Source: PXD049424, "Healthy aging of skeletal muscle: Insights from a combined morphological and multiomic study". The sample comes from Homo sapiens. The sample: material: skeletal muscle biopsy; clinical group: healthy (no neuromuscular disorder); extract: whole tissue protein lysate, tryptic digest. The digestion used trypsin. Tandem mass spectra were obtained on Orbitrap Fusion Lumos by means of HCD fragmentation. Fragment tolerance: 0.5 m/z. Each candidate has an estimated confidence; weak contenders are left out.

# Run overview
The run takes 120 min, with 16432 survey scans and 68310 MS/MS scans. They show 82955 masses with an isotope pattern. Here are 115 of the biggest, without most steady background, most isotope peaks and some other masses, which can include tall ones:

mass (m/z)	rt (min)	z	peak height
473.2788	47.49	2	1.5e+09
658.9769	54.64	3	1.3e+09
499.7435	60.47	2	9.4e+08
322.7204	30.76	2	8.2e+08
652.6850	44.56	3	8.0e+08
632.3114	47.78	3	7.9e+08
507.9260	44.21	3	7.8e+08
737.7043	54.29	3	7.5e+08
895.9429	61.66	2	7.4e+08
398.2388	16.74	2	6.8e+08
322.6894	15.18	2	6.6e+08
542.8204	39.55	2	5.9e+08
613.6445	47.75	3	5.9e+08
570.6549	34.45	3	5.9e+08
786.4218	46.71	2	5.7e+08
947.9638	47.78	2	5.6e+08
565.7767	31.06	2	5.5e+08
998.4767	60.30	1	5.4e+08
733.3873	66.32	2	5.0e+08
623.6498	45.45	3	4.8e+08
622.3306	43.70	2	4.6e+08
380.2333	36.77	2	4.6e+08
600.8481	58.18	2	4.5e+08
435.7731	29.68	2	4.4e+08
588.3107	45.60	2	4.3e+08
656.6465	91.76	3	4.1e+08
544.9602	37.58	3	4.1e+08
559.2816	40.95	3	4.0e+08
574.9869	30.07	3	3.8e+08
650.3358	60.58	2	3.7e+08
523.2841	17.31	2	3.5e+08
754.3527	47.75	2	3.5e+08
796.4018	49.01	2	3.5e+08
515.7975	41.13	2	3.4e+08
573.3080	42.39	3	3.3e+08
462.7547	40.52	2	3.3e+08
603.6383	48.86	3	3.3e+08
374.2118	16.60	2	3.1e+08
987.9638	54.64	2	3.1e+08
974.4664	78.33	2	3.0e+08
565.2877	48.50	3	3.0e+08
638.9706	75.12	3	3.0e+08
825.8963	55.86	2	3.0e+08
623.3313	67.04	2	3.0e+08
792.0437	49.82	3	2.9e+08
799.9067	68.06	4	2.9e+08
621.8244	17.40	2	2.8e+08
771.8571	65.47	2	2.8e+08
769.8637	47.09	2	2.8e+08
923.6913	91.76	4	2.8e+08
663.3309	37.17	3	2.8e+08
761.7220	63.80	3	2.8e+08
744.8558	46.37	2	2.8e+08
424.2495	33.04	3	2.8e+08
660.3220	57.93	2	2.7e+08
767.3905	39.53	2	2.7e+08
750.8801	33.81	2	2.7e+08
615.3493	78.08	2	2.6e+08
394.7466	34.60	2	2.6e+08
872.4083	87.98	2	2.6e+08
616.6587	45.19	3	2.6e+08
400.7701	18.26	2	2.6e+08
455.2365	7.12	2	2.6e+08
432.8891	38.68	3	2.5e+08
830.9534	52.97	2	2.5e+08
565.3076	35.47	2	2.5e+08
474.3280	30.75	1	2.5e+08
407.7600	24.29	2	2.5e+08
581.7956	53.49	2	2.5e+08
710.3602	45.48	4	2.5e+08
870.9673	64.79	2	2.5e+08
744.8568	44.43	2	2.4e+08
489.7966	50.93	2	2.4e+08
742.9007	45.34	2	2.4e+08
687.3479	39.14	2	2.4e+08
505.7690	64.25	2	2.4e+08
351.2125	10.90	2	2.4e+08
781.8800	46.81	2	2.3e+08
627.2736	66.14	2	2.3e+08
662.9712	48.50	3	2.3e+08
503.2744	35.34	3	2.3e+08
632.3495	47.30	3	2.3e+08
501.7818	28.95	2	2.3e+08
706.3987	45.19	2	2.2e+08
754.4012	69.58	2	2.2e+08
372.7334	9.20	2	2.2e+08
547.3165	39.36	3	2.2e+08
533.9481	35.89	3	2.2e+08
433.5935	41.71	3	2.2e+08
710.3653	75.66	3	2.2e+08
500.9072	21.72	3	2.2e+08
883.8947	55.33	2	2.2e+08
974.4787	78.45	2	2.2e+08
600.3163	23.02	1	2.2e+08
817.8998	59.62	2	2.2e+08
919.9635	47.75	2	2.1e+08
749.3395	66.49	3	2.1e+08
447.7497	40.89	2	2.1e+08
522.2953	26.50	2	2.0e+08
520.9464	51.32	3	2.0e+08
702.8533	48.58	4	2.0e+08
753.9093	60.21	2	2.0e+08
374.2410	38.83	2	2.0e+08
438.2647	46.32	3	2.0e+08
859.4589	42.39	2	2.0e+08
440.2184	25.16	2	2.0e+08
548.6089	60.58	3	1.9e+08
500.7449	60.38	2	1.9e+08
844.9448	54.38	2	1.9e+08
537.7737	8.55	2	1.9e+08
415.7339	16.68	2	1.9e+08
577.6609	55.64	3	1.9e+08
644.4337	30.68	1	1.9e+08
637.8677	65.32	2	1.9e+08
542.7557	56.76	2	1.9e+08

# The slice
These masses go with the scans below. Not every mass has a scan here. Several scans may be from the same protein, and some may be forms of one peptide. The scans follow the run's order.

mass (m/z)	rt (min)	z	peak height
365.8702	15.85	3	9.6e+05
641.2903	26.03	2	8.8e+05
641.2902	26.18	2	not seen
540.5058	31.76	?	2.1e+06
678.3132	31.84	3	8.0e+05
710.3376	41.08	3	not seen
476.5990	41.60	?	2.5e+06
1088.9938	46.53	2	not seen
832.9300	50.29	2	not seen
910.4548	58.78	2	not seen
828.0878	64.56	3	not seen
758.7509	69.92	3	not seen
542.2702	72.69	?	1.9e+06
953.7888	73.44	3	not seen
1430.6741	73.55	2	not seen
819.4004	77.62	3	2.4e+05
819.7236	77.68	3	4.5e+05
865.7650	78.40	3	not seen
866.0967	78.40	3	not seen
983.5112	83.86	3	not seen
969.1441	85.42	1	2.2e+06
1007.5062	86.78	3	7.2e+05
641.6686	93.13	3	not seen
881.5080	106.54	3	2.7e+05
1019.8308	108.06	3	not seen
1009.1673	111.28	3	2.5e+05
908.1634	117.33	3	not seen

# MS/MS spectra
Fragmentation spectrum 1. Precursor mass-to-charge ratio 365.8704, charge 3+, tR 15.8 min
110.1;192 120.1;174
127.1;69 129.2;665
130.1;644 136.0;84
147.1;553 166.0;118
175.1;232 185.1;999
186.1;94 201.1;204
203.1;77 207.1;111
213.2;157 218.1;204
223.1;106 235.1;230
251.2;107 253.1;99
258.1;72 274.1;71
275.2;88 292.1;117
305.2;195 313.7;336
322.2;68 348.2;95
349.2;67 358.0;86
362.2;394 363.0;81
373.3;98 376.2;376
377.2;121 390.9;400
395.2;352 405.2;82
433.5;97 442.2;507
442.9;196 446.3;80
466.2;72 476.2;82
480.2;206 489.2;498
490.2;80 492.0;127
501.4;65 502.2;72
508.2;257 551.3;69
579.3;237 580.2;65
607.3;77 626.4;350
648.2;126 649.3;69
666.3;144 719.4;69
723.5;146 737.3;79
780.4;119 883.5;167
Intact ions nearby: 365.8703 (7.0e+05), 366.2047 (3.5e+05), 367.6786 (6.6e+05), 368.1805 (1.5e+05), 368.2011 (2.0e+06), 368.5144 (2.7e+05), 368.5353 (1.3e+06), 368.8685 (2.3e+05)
Ions assigned: 147.1: y1 | 218.1: y2 | 305.2: y3 | 376.2: y4 | 489.2: y5 | 626.4: y6 | 313.7: y6^2+ | 723.5: y7 | 362.2: y7^2+ | 780.4: y8 | 390.9: y8^2+ | 883.5: y9 | 442.2: y9^2+ | 492.0: y10^2+ | 213.2: b2 | 373.3: b4 | 607.3: b6 | 129.2: y1-H2O | 201.1: y2-NH3 | 466.2: b10-H2O^2+ | 185.1: a2 | 110.1: imm H | 377.2: y4 isotope | 490.2: y5 isotope
First choice: LVCGPHIASAK
Posterior probability: 0.90

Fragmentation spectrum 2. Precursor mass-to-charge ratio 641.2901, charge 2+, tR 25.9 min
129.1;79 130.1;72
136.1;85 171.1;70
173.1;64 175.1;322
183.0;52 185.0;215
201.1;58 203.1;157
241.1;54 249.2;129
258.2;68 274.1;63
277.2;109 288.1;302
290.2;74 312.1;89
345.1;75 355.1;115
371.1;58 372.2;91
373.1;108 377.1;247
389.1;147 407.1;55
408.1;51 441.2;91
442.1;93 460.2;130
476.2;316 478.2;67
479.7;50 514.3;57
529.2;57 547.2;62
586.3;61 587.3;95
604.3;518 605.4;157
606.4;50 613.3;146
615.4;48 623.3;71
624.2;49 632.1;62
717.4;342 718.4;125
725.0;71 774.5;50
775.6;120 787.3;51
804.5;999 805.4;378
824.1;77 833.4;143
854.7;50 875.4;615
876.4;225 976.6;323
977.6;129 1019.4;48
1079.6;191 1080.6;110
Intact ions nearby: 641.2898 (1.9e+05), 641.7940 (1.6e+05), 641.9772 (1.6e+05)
Ions assigned: 290.2: y2 | 377.1: y3 | 476.2: y4 | 604.3: y5 | 717.4: y6 | 804.5: y7 | 875.4: y8 | 976.6: y9 | 1079.6: y10 | 203.1: b2 | 407.1: b4 | 478.2: b5 | 586.3: y5-H2O | 587.3: y5-NH3 | 787.3: y7-NH3 | 185.0: b2-H2O | 288.1: b3-H2O | 389.1: b4-H2O | 460.2: b5-H2O | 547.2: b6-H2O | 175.1: y1 or a2 | 605.4: y5 isotope | 718.4: y6 isotope | 805.4: y7 isotope | 876.4: y8 isotope | 977.6: y9 isotope | 1080.6: y10 isotope
First choice: DSCTASLQVSDR
Posterior probability: 0.90

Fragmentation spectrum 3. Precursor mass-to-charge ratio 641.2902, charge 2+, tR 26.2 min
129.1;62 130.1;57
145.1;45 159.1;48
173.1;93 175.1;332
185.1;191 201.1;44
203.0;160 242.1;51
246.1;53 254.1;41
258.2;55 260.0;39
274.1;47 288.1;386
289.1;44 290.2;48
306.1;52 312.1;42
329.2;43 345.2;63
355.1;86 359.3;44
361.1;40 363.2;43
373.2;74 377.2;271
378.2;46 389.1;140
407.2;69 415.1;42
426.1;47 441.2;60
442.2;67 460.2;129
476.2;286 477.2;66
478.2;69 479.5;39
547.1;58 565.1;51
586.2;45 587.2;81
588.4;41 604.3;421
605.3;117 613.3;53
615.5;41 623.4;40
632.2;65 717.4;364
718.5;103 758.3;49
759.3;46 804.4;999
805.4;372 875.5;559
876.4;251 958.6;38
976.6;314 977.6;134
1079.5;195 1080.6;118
The same precursor as scan 2 and at about the same time. Shared peaks include scan 2's y3, y4, y5, y6, y7, y8, y9 and y10.
Ions assigned: 290.2: y2 | 377.2: y3 | 476.2: y4 | 604.3: y5 | 717.4: y6 | 804.4: y7 | 875.5: y8 | 976.6: y9 | 1079.5: y10 | 203.0: b2 | 306.1: b3 | 407.2: b4 | 478.2: b5 | 565.1: b6 | 586.2: y5-H2O | 587.2: y5-NH3 | 958.6: y9-H2O | 185.1: b2-H2O | 288.1: b3-H2O | 389.1: b4-H2O | 460.2: b5-H2O | 175.1: y1 or a2 | 378.2: y3 isotope | 477.2: y4 isotope | 588.4: y5-NH3 isotope | 605.3: y5 isotope | 718.5: y6 isotope | 805.4: y7 isotope | 876.4: y8 isotope | 977.6: y9 isotope | 1080.6: y10 isotope
First choice: DSCTASLQVSDR
Posterior probability: 0.90

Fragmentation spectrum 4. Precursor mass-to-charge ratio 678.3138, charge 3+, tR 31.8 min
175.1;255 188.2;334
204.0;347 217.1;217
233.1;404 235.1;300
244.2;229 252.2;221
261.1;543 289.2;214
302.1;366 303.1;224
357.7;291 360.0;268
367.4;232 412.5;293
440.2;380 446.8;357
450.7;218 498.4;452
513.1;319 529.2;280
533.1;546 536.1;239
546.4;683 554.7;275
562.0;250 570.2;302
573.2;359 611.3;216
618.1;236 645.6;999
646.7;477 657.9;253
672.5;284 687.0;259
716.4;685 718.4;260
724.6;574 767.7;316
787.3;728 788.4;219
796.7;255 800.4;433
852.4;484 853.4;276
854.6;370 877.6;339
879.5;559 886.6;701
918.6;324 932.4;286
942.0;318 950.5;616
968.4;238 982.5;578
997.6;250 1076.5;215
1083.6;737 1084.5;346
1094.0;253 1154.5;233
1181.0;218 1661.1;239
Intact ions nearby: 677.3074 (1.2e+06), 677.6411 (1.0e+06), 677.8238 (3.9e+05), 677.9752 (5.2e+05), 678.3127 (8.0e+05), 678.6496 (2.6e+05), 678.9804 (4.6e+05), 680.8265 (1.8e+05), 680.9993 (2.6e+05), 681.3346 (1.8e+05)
Ions assigned: 204.0: y2 | 217.1: y4^2+ | 546.4: y5 | 716.4: y7 | 879.5: y8 | 982.5: y9 | 1083.6: y10 | 302.1: b6^2+ | 787.3: b8 | 950.5: b9 | 1154.5: b11 | 529.2: y5-NH3 | 932.4: b9-H2O | 645.6: y18^3+ or y6 | 672.5: precursor-H2O^3+ | 788.4: b8 isotope | 1084.5: y10 isotope
First choice: VDKGDSGQYTCYAVNEVGK
Posterior probability: 0.90

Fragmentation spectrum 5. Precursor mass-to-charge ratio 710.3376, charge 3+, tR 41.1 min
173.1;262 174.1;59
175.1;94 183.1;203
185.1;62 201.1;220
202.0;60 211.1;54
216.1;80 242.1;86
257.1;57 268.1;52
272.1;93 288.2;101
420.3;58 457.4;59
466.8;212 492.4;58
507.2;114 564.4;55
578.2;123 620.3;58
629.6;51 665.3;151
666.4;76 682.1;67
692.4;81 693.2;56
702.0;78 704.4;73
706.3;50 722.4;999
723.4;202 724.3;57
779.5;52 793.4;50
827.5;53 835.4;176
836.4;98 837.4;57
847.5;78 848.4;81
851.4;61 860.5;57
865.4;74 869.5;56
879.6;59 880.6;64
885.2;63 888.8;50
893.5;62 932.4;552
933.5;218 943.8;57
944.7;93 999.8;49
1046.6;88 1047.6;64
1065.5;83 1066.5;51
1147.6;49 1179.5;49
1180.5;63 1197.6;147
Ions assigned: 175.1: y1 | 420.3: y4 | 507.2: y5 | 578.2: y6 | 665.3: y7 | 722.4: y8 | 835.4: y9 | 932.4: y10 | 466.8: y10^2+ | 1046.6: y11 | 1147.6: y12 | 201.1: b2 | 272.1: b3 | 457.4: b5 | 620.3: b6 | 1197.6: b12 | 183.1: b2-H2O | 793.4: b8-NH3 | 893.5: b9-H2O | 1065.5: b11-H2O | 1179.5: b12-H2O | 173.1: a2 | 666.4: y7 isotope | 723.4: y8 isotope | 836.4: y9 isotope | 933.5: y10 isotope | 1047.6: y11 isotope
First choice: SLAGQYSCTATNPIGSASSSAR
Posterior probability: 0.90

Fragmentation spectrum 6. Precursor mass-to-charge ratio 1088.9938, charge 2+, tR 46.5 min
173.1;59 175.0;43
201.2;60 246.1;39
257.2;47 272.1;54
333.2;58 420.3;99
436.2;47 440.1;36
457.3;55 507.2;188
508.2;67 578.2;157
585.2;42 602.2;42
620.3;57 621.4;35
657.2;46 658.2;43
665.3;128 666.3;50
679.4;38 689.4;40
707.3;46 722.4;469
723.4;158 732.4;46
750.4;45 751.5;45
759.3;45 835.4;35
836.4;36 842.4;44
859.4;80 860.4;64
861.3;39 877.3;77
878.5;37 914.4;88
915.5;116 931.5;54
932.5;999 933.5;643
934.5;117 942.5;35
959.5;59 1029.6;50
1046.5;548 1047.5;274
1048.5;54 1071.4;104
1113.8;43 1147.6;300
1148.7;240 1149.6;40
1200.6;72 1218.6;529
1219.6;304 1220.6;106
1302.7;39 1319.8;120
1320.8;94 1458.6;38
Ions assigned: 175.0: y1 | 246.1: y2 | 333.2: y3 | 420.3: y4 | 507.2: y5 | 578.2: y6 | 665.3: y7 | 722.4: y8 | 835.4: y9 | 932.5: y10 | 1046.5: y11 | 1147.6: y12 | 1218.6: y13 | 1319.8: y14 | 201.2: b2 | 272.1: b3 | 457.3: b5 | 620.3: b6 | 707.3: b7 | 959.5: b9 | 914.4: y10-H2O | 915.5: y10-NH3 | 1029.6: y11-NH3 | 1200.6: y13-H2O | 1302.7: y14-NH3 | 440.1: b5-NH3 | 602.2: b6-H2O | 689.4: b7-H2O | 942.5: b9-NH3 | 173.1: a2 | 679.4: a7 | 931.5: a9 | 508.2: y5 isotope | 666.3: y7 isotope | 723.4: y8 isotope | 933.5: y10 isotope | 1047.5: y11 isotope | 1148.7: y12 isotope | 1219.6: y13 isotope | 1320.8: y14 isotope
First choice: SLAGQYSC[+47.9847]TATNPIGSASSSAR
Posterior probability: 0.40

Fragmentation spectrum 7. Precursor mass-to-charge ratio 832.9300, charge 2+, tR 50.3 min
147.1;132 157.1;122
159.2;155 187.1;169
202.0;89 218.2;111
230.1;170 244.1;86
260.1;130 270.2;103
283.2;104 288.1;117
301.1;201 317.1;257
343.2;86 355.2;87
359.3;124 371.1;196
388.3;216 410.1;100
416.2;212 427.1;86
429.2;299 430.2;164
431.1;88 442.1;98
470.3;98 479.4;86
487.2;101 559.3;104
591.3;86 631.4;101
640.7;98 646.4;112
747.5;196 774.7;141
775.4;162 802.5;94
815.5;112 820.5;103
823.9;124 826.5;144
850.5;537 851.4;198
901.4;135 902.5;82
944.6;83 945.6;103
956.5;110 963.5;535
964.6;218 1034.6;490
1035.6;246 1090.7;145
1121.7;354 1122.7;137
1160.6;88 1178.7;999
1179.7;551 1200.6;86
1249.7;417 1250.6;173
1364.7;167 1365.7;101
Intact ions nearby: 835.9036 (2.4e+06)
Ions assigned: 147.1: y1 | 260.1: y2 | 359.3: y3 | 559.3: y5 | 646.4: y6 | 747.5: y7 | 850.5: y8 | 963.5: y9 | 1034.6: y10 | 1121.7: y11 | 1178.7: y12 | 1249.7: y13 | 1364.7: y14 | 187.1: b2 | 301.1: b3 | 416.2: b4 | 487.2: b5 | 631.4: b7 | 815.5: b9 | 1160.6: y12-H2O | 283.2: b3-H2O | 901.4: b10-NH3 | 159.2: a2 | 388.3: a4 | 823.9: precursor-H2O^2+ | 851.4: y8 isotope | 902.5: b10-NH3 isotope | 964.6: y9 isotope | 1035.6: y10 isotope | 1122.7: y11 isotope | 1179.7: y12 isotope | 1250.6: y13 isotope | 1365.7: y14 isotope
First choice: VSNDAGSALCTSSIVIK
Posterior probability: 0.90

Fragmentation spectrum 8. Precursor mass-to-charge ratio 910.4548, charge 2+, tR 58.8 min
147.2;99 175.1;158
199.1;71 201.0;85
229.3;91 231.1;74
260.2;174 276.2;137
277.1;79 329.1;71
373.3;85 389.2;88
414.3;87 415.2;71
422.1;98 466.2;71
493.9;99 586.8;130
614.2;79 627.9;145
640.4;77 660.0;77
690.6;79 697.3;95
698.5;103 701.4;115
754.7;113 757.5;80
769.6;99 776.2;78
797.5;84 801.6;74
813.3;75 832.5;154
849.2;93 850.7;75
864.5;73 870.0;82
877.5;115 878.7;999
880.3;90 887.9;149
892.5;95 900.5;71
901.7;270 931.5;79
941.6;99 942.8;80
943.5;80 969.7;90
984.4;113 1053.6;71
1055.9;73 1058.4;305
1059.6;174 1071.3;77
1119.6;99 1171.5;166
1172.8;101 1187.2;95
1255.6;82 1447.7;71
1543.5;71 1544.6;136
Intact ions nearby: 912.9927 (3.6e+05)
Ions assigned: 147.2: y1 | 260.2: y2 | 373.3: y3 | 877.5: y7 | 1119.6: y9 | 701.4: b7 | 943.5: b9 | 1058.4: b10 | 1171.5: b11 | 660.0: b12^2+ | 1447.7: b13 | 813.3: b8-NH3 | 229.3: a3 | 901.7: precursor-H2O^2+ | 1059.6: b10 isotope
First choice: KGAGEEEEIDIM(ox)ELLK
Posterior probability: 0.99

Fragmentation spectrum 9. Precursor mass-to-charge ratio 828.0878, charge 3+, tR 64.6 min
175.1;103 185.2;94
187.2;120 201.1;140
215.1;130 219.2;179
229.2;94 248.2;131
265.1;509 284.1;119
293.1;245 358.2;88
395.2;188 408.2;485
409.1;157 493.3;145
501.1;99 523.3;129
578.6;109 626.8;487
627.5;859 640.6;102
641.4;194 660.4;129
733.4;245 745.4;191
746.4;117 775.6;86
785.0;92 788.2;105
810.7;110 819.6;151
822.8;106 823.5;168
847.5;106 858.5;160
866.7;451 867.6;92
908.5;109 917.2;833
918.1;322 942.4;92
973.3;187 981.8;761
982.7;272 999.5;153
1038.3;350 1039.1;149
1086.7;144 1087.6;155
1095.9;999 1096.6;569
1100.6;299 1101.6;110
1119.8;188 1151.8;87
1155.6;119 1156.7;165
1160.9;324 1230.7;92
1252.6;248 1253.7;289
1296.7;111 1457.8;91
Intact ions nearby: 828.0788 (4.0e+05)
Ions assigned: 248.2: y2 | 395.2: y3 | 523.3: y4 | 733.4: y6 | 866.7: y15^2+ | 917.2: y16^2+ | 981.8: y17^2+ | 1095.9: y19^2+ | 293.1: b2 | 408.2: b3 | 775.6: b13^2+ | 1086.7: y19-H2O^2+ | 265.1: a2 | 1038.3: y18^2+ or b9 | 409.1: b3 isotope
First choice: YEDLETSAELRIEAEPIQFTK
Posterior probability: 0.90

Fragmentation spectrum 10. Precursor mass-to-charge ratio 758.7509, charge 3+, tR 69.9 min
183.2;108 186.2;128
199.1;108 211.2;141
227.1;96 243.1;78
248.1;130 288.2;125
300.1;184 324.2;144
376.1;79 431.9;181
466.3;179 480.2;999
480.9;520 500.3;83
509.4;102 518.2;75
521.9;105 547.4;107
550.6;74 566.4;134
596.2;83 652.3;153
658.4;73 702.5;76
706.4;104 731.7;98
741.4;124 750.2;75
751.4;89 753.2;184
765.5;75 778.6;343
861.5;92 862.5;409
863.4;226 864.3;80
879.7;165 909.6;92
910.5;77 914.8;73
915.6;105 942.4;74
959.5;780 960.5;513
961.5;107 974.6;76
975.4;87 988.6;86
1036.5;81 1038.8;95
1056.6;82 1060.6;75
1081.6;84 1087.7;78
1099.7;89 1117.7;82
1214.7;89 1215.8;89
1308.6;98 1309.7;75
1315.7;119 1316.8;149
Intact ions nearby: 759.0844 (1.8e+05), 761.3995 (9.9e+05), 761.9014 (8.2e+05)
Ions assigned: 183.2: y2^2+ | 466.3: y3 | 652.3: y5 | 765.5: y6 | 862.5: y7 | 431.9: y7^2+ | 959.5: y8 | 480.2: y8^2+ | 1060.6: y9 | 1117.7: y10 | 186.2: b2 | 199.1: b4^2+ | 509.4: b5 | 751.4: b7 | 376.1: b7^2+ | 909.6: b9 | 1056.6: b10 | 1214.7: b12 | 1315.7: b13 | 658.4: b13^2+ | 547.4: y4-H2O | 942.4: y8-NH3 | 863.4: y7 isotope | 960.5: y8 isotope
First choice: GKPLILEGTFTGTPPISVTW(diox)K
Posterior probability: 0.90

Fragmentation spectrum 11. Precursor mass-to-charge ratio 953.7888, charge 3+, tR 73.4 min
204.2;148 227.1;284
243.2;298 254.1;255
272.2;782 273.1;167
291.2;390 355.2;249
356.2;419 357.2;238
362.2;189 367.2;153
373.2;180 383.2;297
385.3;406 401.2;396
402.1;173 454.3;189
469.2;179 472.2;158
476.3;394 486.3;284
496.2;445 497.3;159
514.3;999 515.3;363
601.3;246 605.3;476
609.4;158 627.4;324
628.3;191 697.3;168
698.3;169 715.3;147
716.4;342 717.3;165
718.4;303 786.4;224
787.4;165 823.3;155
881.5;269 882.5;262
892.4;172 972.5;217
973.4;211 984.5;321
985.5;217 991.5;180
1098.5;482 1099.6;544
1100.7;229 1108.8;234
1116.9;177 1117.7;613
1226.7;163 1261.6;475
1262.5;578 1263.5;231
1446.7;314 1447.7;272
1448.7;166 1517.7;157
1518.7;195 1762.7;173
Ions assigned: 204.2: y2 | 291.2: y3 | 362.2: y4 | 476.3: y5 | 605.3: y6 | 718.4: y7 | 984.5: y9 | 1098.5: y10 | 1261.6: y11 | 1446.7: y13 | 1517.7: y14 | 1116.9: y21^2+ | 272.2: b3 | 385.3: b4 | 514.3: b5 | 627.4: b6 | 972.5: y18-H2O^2+ | 254.1: b3-H2O | 367.2: b4-H2O | 496.2: b5-H2O | 609.4: b6-H2O | 698.3: b14-H2O^2+ | 486.3: a5 | 715.3: y13-NH3^2+ or y13-H2O^2+ | 497.3: b5-H2O isotope | 515.3: b5 isotope | 985.5: y9 isotope | 1447.7: y13 isotope
First choice: SAILEIPSSTVEDAGQYNCYIENASGK
Posterior probability: 0.90

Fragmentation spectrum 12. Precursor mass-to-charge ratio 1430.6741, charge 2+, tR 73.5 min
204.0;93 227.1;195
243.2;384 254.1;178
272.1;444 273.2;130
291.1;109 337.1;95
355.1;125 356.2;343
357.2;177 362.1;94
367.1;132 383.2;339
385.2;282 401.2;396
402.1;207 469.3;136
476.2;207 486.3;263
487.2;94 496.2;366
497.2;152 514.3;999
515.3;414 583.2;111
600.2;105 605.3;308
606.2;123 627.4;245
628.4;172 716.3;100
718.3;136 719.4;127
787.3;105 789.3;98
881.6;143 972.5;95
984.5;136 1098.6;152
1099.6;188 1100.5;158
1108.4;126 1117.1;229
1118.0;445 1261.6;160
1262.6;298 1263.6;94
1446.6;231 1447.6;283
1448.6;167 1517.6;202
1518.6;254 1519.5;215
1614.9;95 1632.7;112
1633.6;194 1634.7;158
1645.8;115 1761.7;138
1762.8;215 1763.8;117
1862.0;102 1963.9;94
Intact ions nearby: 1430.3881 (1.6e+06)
Ions assigned: 204.0: y2 | 291.1: y3 | 362.1: y4 | 476.2: y5 | 605.3: y6 | 718.3: y7 | 984.5: y9 | 1261.6: y11 | 1446.6: y13 | 1517.6: y14 | 1632.7: y15 | 1761.7: y16 | 1117.1: y21^2+ | 272.1: b3 | 385.2: b4 | 514.3: b5 | 627.4: b6 | 1098.6: b11 | 972.5: y18-H2O^2+ | 254.1: b3-H2O | 367.1: b4-H2O | 496.2: b5-H2O | 486.3: a5 | 497.2: b5-H2O isotope | 515.3: b5 isotope | 606.2: y6 isotope
First choice: SAILEIPSSTVEDAGQYNCYIENASGK as its M+1 isotope
Posterior probability: 0.85

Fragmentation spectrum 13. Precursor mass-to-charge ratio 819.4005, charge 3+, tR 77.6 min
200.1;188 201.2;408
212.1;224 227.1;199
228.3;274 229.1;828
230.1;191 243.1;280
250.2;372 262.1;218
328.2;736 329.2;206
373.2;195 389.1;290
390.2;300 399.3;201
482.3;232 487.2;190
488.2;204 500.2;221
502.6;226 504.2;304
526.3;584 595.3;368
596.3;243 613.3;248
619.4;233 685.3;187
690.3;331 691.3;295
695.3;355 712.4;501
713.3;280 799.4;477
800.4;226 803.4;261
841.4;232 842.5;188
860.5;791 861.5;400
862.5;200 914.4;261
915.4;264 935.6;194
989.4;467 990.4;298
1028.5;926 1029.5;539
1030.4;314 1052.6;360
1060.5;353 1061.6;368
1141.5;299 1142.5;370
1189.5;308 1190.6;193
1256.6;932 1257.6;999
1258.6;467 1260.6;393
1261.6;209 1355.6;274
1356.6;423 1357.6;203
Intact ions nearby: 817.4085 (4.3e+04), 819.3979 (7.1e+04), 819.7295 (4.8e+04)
Ions assigned: 250.2: y2 | 526.3: y4 | 712.4: y6 | 799.4: y7 | 914.4: y8 | 1028.5: y9 | 1141.5: y10 | 1256.6: y11 | 1355.6: y12 | 229.1: b2 | 328.2: b3 | 399.3: b4 | 200.1: b4^2+ | 500.2: b5 | 613.3: b6 | 212.1: b2-NH3 | 482.3: b5-H2O | 841.4: b8-H2O | 201.2: a2 | 713.3: y6 isotope | 800.4: y7 isotope | 1029.5: y9 isotope
First choice: NNVATLVFNQVDINDSGEYICK
Posterior probability: 0.90

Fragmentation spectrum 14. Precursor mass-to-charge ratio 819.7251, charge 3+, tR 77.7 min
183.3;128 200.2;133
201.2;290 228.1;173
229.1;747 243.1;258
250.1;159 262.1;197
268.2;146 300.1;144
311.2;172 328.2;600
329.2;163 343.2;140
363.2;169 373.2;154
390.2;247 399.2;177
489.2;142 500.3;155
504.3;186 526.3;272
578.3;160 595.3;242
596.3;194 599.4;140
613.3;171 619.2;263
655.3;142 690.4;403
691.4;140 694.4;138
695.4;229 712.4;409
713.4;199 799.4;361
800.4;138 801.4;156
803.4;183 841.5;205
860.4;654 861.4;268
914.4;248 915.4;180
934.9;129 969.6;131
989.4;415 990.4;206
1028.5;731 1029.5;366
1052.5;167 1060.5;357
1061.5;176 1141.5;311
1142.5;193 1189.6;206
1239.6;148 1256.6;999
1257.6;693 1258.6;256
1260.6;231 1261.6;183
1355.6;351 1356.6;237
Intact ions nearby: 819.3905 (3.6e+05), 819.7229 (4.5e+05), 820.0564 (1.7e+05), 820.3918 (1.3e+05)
Ions assigned: 250.1: y2 | 363.2: y3 | 526.3: y4 | 655.3: y5 | 799.4: y7 | 914.4: y8 | 1028.5: y9 | 1141.5: y10 | 1256.6: y11 | 1355.6: y12 | 229.1: b2 | 328.2: b3 | 399.2: b4 | 500.3: b5 | 613.3: b6 | 1239.6: y11-NH3 | 311.2: b3-NH3 | 595.3: b6-H2O | 841.5: b8-H2O | 201.2: a2 | 300.1: a3 | 694.4: b7-H2O or y6-H2O | 695.4: b7-NH3 or y6-NH3 | 712.4: y6 or b7 | 800.4: y7 isotope | 915.4: y8 isotope | 1029.5: y9 isotope | 1142.5: y10 isotope | 1257.6: y11 isotope | 1356.6: y12 isotope
First choice: NNVATLVFN[+0.9840]QVDINDSGEYICK
Posterior probability: 0.40
Lower-ranked matches: NNVATLVFNQVDIN[+0.9840]DSGEYICK, 0.35; NNVATLVFNQ[+0.9840]VDINDSGEYICK, 0.10; NNVATLVFNQVDINDSGEYICK as its M+1 isotope, 0.05
Deamidation and a 13C precursor both add about 1 Da.

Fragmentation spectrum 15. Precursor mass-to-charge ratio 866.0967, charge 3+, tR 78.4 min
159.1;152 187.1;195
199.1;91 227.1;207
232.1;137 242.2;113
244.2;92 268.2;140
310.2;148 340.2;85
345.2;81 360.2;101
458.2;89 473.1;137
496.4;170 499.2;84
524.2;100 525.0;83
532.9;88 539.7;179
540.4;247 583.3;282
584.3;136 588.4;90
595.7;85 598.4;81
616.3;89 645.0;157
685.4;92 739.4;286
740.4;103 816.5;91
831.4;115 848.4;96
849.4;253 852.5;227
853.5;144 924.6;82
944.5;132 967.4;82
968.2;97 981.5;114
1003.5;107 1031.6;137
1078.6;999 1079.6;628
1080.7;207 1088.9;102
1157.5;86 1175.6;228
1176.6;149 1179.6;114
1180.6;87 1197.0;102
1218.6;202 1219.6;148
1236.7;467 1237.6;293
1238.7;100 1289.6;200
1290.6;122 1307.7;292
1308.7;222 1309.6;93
Ions assigned: 310.2: y2 | 496.4: y3 | 583.3: y4 | 739.4: y6 | 852.5: y7 | 981.5: y8 | 1078.6: y9 | 1179.6: y10 | 1236.7: y11 | 1307.7: y12 | 187.1: b2 | 458.2: b5 | 616.3: b7 | 816.5: b9 | 944.5: b10 | 1175.6: b12 | 645.0: b13^2+ | 1218.6: y11-H2O | 268.2: b3-H2O | 598.4: b7-H2O | 685.4: b8-H2O | 1157.5: b12-H2O | 159.1: imm W | 584.3: y4 isotope | 740.4: y6 isotope | 853.5: y7 isotope | 1079.6: y9 isotope | 1176.6: b12 isotope | 1180.6: y10 isotope | 1237.6: y11 isotope | 1308.7: y12 isotope
First choice: VSVGDSASLQCQLAGTPEIGVSWYK as its M+1 isotope
Posterior probability: 0.90

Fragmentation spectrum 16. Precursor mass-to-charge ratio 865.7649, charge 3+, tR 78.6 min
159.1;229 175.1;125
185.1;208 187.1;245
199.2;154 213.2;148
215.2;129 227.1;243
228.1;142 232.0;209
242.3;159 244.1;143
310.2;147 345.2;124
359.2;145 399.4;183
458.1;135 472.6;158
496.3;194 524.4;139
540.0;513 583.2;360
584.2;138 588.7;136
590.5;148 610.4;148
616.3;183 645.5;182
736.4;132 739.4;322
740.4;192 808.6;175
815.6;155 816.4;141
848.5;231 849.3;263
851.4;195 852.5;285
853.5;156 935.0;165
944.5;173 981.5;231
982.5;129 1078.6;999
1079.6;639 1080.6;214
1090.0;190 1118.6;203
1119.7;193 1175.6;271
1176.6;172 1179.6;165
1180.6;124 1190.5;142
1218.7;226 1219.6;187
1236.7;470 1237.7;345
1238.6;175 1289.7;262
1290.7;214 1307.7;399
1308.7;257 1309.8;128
Ions assigned: 310.2: y2 | 496.3: y3 | 583.2: y4 | 739.4: y6 | 852.5: y7 | 981.5: y8 | 1078.6: y9 | 540.0: y9^2+ | 1179.6: y10 | 590.5: y10^2+ | 1236.7: y11 | 1307.7: y12 | 187.1: b2 | 458.1: b5 | 616.3: b7 | 816.4: b9 | 944.5: b10 | 1175.6: b12 | 159.1: imm W | 584.2: y4 isotope | 740.4: y6 isotope | 853.5: y7 isotope | 982.5: y8 isotope | 1079.6: y9 isotope | 1176.6: b12 isotope | 1180.6: y10 isotope | 1237.7: y11 isotope | 1308.7: y12 isotope
First choice: VSVGDSASLQCQLAGTPEIGVSWYK
Posterior probability: 0.90

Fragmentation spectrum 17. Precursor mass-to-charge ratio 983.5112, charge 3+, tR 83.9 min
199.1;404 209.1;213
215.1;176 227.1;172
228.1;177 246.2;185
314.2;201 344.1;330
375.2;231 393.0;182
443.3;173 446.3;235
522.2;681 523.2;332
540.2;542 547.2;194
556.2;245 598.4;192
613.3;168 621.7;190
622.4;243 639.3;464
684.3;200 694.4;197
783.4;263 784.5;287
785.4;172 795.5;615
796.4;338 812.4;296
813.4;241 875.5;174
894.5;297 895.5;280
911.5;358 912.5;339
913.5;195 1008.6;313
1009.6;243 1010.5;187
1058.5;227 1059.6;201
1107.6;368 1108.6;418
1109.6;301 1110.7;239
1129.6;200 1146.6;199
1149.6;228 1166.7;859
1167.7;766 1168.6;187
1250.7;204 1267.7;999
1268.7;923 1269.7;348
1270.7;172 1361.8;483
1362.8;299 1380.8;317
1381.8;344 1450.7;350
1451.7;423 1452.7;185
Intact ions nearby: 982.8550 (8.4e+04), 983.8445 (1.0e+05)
Ions assigned: 246.2: y2 | 446.3: y4 | 547.2: y5 | 694.4: y6 | 795.5: y7 | 894.5: y8 | 1008.6: y9 | 1109.6: y10 | 1166.7: y11 | 1267.7: y12 | 1380.8: y13 | 875.5: y24^3+ | 227.1: b2 | 784.5: b14^2+ | 228.1: y2-H2O | 1149.6: y11-NH3 | 1250.7: y12-NH3 | 209.1: b2-H2O | 540.2: b5-H2O | 639.3: b6-H2O | 1107.6: b10-H2O | 1450.7: b13-H2O | 199.1: a2 | 796.4: y7 isotope | 1009.6: y9 isotope | 1110.7: y10 isotope | 1167.7: y11 isotope | 1268.7: y12 isotope | 1381.8: y13 isotope
First choice: EPPSFVQKPDPMDVLTGTNVTFTSIVK as its M+1 isotope
Posterior probability: 0.70
Lower-ranked matches: EPPSFVQKPDPMDVLTGTN(deam)VTFTSIVK, 0.15
Deamidation and a 13C precursor both add about 1 Da.

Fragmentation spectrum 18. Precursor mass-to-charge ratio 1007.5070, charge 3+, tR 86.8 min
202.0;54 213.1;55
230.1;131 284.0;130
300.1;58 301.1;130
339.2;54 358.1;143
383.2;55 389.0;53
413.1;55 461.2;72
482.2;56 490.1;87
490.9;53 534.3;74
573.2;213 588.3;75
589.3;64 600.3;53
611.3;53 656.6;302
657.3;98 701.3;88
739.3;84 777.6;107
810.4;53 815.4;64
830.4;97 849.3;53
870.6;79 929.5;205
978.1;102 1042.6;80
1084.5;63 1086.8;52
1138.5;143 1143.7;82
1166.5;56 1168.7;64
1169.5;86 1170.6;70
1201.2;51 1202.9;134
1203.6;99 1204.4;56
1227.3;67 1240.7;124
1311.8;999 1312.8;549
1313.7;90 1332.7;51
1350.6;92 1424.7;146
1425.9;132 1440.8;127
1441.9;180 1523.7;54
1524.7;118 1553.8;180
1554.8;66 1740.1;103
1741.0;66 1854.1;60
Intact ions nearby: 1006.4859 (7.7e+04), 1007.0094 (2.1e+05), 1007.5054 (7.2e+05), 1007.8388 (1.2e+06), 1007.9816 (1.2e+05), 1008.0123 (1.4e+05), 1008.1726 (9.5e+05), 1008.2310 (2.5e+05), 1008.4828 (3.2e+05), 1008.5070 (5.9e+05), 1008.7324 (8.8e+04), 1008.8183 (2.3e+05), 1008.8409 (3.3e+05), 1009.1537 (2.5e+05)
Ions assigned: 573.2: y5 | 701.3: y6 | 830.4: y7 | 929.5: y8 | 1042.6: y9 | 1143.7: y10 | 1311.8: y12 | 656.6: y12^2+ | 1440.8: y13 | 1553.8: y14 | 777.6: y14^2+ | 1740.1: y16 | 870.6: y16^2+ | 1086.8: y20^2+ | 1138.5: y21^2+ | 1202.9: y22^2+ | 230.1: b2 | 301.1: b3 | 358.1: b4 | 849.3: b8 | 534.3: b10^2+ | 213.1: b2-NH3 | 284.0: b3-NH3 | 600.3: b6-NH3 | 1350.6: b13-H2O | 202.0: a2 | 461.2: a5 | 1312.8: y12 isotope | 1554.8: y14 isotope | 1741.0: y16 isotope
First choice: NDAGMQECFATLSVLEPATIVEKPESIK
Posterior probability: 0.90

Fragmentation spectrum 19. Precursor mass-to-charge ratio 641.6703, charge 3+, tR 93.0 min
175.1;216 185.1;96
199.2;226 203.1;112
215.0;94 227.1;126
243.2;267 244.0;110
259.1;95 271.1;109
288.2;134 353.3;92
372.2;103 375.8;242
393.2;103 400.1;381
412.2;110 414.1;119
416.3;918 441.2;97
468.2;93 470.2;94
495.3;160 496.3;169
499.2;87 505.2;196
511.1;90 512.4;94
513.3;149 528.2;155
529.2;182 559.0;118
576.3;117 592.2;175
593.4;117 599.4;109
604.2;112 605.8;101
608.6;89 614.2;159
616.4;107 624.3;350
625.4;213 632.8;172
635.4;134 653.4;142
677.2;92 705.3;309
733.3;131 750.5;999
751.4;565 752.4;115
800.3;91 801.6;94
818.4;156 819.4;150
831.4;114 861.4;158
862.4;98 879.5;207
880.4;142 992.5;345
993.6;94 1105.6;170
Ions assigned: 393.2: y3 | 653.4: y5 | 750.5: y6 | 375.8: y6^2+ | 879.5: y7 | 992.5: y8 | 1105.6: y9 | 203.1: b2 | 592.2: b6 | 705.3: b7 | 818.4: b8 | 635.4: y5-H2O | 175.1: a2 | 751.4: y6 isotope | 880.4: y7 isotope | 993.6: y8 isotope
First choice: DSCSAQILILEPPYFVK
Posterior probability: 0.90

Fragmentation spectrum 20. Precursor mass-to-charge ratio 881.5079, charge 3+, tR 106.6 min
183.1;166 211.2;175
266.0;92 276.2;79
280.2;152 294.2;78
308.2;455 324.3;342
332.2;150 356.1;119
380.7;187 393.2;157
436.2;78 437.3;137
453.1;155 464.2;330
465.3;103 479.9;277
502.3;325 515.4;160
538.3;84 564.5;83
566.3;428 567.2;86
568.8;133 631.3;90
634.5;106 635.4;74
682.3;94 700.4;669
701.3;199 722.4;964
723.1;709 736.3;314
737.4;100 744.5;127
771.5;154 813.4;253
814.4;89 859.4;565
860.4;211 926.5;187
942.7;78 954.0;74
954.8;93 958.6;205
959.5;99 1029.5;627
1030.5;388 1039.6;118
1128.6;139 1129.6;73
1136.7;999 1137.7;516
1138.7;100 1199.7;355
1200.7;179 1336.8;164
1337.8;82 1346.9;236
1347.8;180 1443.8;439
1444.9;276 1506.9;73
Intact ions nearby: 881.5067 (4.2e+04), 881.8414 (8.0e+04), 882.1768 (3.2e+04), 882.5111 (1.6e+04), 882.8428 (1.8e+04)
Ions assigned: 276.2: y2 | 502.3: y4 | 700.4: y6 | 813.4: y7 | 926.5: y8 | 464.2: y8^2+ | 1039.6: y9 | 1136.7: y10 | 568.8: y10^2+ | 1346.9: y12 | 1443.8: y13 | 722.4: y13^2+ | 954.0: y18^2+ | 183.1: b4^2+ | 736.3: b7 | 1029.5: b10 | 515.4: b10^2+ | 1128.6: b11 | 1199.7: b12 | 1506.9: b15 | 859.4: b17^2+ | 682.3: y6-H2O | 701.3: y6 isotope | 737.4: b7 isotope | 814.4: y7 isotope | 1030.5: b10 isotope | 1129.6: b11 isotope | 1137.7: y10 isotope | 1200.7: b12 isotope | 1347.8: y12 isotope | 1444.9: y13 isotope
First choice: AVPPEEIPPVVAPPIPLLLPTPEEK
Posterior probability: 0.99

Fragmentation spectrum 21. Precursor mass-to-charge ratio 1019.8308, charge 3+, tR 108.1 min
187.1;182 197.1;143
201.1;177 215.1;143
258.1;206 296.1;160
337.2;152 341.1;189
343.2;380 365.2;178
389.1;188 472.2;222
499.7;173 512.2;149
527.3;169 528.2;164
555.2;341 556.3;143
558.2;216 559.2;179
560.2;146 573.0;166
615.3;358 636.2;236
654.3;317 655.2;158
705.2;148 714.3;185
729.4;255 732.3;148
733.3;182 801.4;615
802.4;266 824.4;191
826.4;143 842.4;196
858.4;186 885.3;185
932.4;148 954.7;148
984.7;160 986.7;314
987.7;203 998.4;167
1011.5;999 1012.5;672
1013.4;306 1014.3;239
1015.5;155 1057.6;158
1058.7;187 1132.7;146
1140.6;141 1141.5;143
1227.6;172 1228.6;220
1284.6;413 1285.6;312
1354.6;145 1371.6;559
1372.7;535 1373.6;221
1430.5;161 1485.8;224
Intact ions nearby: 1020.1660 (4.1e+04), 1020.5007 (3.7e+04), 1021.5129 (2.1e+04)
Ions assigned: 615.3: y4 | 714.3: y5 | 801.4: y6 | 1011.5: y8 | 1140.6: y9 | 1227.6: y10 | 1284.6: y11 | 1371.6: y12 | 215.1: b2 | 343.2: b3 | 472.2: b4 | 729.4: b7 | 842.4: b8 | 1354.6: y12-NH3 | 197.1: b2-H2O | 555.2: b5-H2O | 654.3: b6-H2O | 824.4: b8-H2O | 187.1: a2 | 556.3: b5-H2O isotope | 655.2: b6-H2O isotope | 802.4: y6 isotope | 1012.5: y8 isotope | 1285.6: y11 isotope | 1372.7: y12 isotope
First choice: DVQETVGLPVVFDCAISGSEPISVSW[+31.9898]YK
Posterior probability: 0.40

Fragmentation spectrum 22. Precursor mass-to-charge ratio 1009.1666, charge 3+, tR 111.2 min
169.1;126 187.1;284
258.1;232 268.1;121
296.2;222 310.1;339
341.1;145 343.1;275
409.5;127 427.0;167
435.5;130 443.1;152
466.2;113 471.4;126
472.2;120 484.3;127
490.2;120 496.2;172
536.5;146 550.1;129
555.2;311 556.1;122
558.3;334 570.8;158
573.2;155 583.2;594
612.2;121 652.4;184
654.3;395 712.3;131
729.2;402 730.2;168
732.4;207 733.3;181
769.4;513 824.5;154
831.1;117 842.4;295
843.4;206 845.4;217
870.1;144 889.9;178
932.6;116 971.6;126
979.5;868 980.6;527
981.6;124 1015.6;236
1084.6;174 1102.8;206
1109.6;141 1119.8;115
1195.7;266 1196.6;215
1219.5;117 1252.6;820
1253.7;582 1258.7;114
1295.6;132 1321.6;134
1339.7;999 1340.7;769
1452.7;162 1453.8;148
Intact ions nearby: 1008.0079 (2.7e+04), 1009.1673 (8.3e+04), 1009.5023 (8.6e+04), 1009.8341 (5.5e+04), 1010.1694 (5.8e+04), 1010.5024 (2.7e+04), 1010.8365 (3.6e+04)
Ions assigned: 310.1: y2 | 496.2: y3 | 583.2: y4 | 769.4: y6 | 979.5: y8 | 1195.7: y10 | 1252.6: y11 | 1339.7: y12 | 1452.7: y13 | 343.1: b3 | 573.2: b5 | 842.4: b8 | 1321.6: y12-H2O | 654.3: b6-H2O | 712.3: b7-NH3 | 187.1: a2 | 555.2: b5-H2O or y9^2+ | 843.4: b8 isotope | 980.6: y8 isotope | 1196.6: y10 isotope | 1253.7: y11 isotope | 1340.7: y12 isotope | 1453.8: y13 isotope
First choice: DVQETVGLPVVFDCAISGSEPISVSWYK
Posterior probability: 0.90

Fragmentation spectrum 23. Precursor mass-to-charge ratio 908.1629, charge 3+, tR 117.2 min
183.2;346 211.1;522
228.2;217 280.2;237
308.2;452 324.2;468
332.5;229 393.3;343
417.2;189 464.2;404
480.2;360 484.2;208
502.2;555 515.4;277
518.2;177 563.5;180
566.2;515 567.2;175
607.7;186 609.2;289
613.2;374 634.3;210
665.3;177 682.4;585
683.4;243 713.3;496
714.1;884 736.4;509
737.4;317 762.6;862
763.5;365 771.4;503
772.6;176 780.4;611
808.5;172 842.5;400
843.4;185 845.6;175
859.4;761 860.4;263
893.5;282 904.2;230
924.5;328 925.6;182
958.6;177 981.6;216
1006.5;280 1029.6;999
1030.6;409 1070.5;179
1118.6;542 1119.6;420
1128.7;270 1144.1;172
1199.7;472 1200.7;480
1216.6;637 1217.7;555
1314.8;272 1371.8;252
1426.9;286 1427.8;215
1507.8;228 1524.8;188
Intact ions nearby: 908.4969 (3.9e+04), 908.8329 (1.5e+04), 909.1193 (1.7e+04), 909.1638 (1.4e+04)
Against scan 20, the neutral mass is about 79.97 Da heavier. The peaks in common include scan 20's b7, b10, b10^2+, b11, b12, b17^2+ and y4. Moved by the same mass: scan 20's y6 to 780.4, y7 to 893.5, y8 to 1006.5, y9 to 1119.6, y10 to 1216.6.
Ions assigned: 502.2: y4 | 780.4: y6 | 893.5: y7 | 1006.5: y8 | 1119.6: y9 | 1216.6: y10 | 1426.9: y12 | 714.1: y12^2+ | 762.6: y13^2+ | 736.4: b7 | 417.2: b8^2+ | 1029.6: b10 | 515.4: b10^2+ | 1128.7: b11 | 1199.7: b12 | 859.4: b17^2+ | 484.2: y4-H2O | 682.4: y6-H3PO4 | 1118.6: y10-H3PO4 | 737.4: b7 isotope | 1030.6: b10 isotope | 1217.7: y10 isotope | 1427.8: y12 isotope
First choice: AVPPEEIPPVVAPPIPLLLPT(ph)PEEK
Posterior probability: 0.98

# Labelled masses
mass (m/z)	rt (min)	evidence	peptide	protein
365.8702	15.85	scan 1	LVCGPHIASAK	TTN
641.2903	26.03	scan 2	DSCTASLQVSDR	TTN
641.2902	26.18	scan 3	DSCTASLQVSDR	TTN
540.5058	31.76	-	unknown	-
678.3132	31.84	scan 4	VDKGDSGQYTCYAVNEVGK	TTN
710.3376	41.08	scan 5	SLAGQYSCTATNPIGSASSSAR	TTN
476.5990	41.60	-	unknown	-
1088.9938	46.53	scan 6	SLAGQYSC[+47.9847]TATNPIGSASSSAR (only a guess)	TTN, if the peptide is right
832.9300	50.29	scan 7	VSNDAGSALCTSSIVIK	TTN
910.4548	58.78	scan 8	KGAGEEEEIDIM(ox)ELLK	TTN
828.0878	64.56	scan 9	YEDLETSAELRIEAEPIQFTK	TTN
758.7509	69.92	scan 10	GKPLILEGTFTGTPPISVTW(diox)K	TTN
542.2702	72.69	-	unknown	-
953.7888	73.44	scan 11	SAILEIPSSTVEDAGQYNCYIENASGK	TTN
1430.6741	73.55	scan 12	SAILEIPSSTVEDAGQYNCYIENASGK as its M+1 isotope	TTN
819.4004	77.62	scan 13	NNVATLVFNQVDINDSGEYICK	TTN
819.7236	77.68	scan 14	NNVATLVFN[+0.9840]QVDINDSGEYICK (uncertain)	TTN
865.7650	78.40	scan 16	VSVGDSASLQCQLAGTPEIGVSWYK	TTN
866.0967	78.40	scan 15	VSVGDSASLQCQLAGTPEIGVSWYK as its M+1 isotope	TTN
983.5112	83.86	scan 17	EPPSFVQKPDPMDVLTGTNVTFTSIVK as its M+1 isotope (uncertain)	TTN
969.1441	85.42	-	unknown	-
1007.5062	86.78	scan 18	NDAGMQECFATLSVLEPATIVEKPESIK	TTN
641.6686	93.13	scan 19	DSCSAQILILEPPYFVK	TTN
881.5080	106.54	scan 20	AVPPEEIPPVVAPPIPLLLPTPEEK	TTN
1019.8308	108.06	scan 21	DVQETVGLPVVFDCAISGSEPISVSW[+31.9898]YK (only a guess)	TTN, if the peptide is right
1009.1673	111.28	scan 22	DVQETVGLPVVFDCAISGSEPISVSWYK	TTN
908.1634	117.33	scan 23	AVPPEEIPPVVAPPIPLLLPT(ph)PEEK	TTN

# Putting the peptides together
- Scans 1, 2, 3, 4, 5, 7, 8, 9, 10, 11, 12, 13, 14, 15, 16, 17, 18, 19, 20, 22 and 23: 16 peptides of Titin (TTN, Q8WZ42). These scans cover residues 8496-8523, 8594-8605, 8700-8726, 8809-8829, 8849-8892, 8899-8923, 8940-8961, 8992-9019, 9049-9070, 9142-9160, 9251-9267, 9496-9511, 9656-9666, 9745-9765 and 9878-9902 of its 34350 residues. Scans 6 and 21 may belong here too.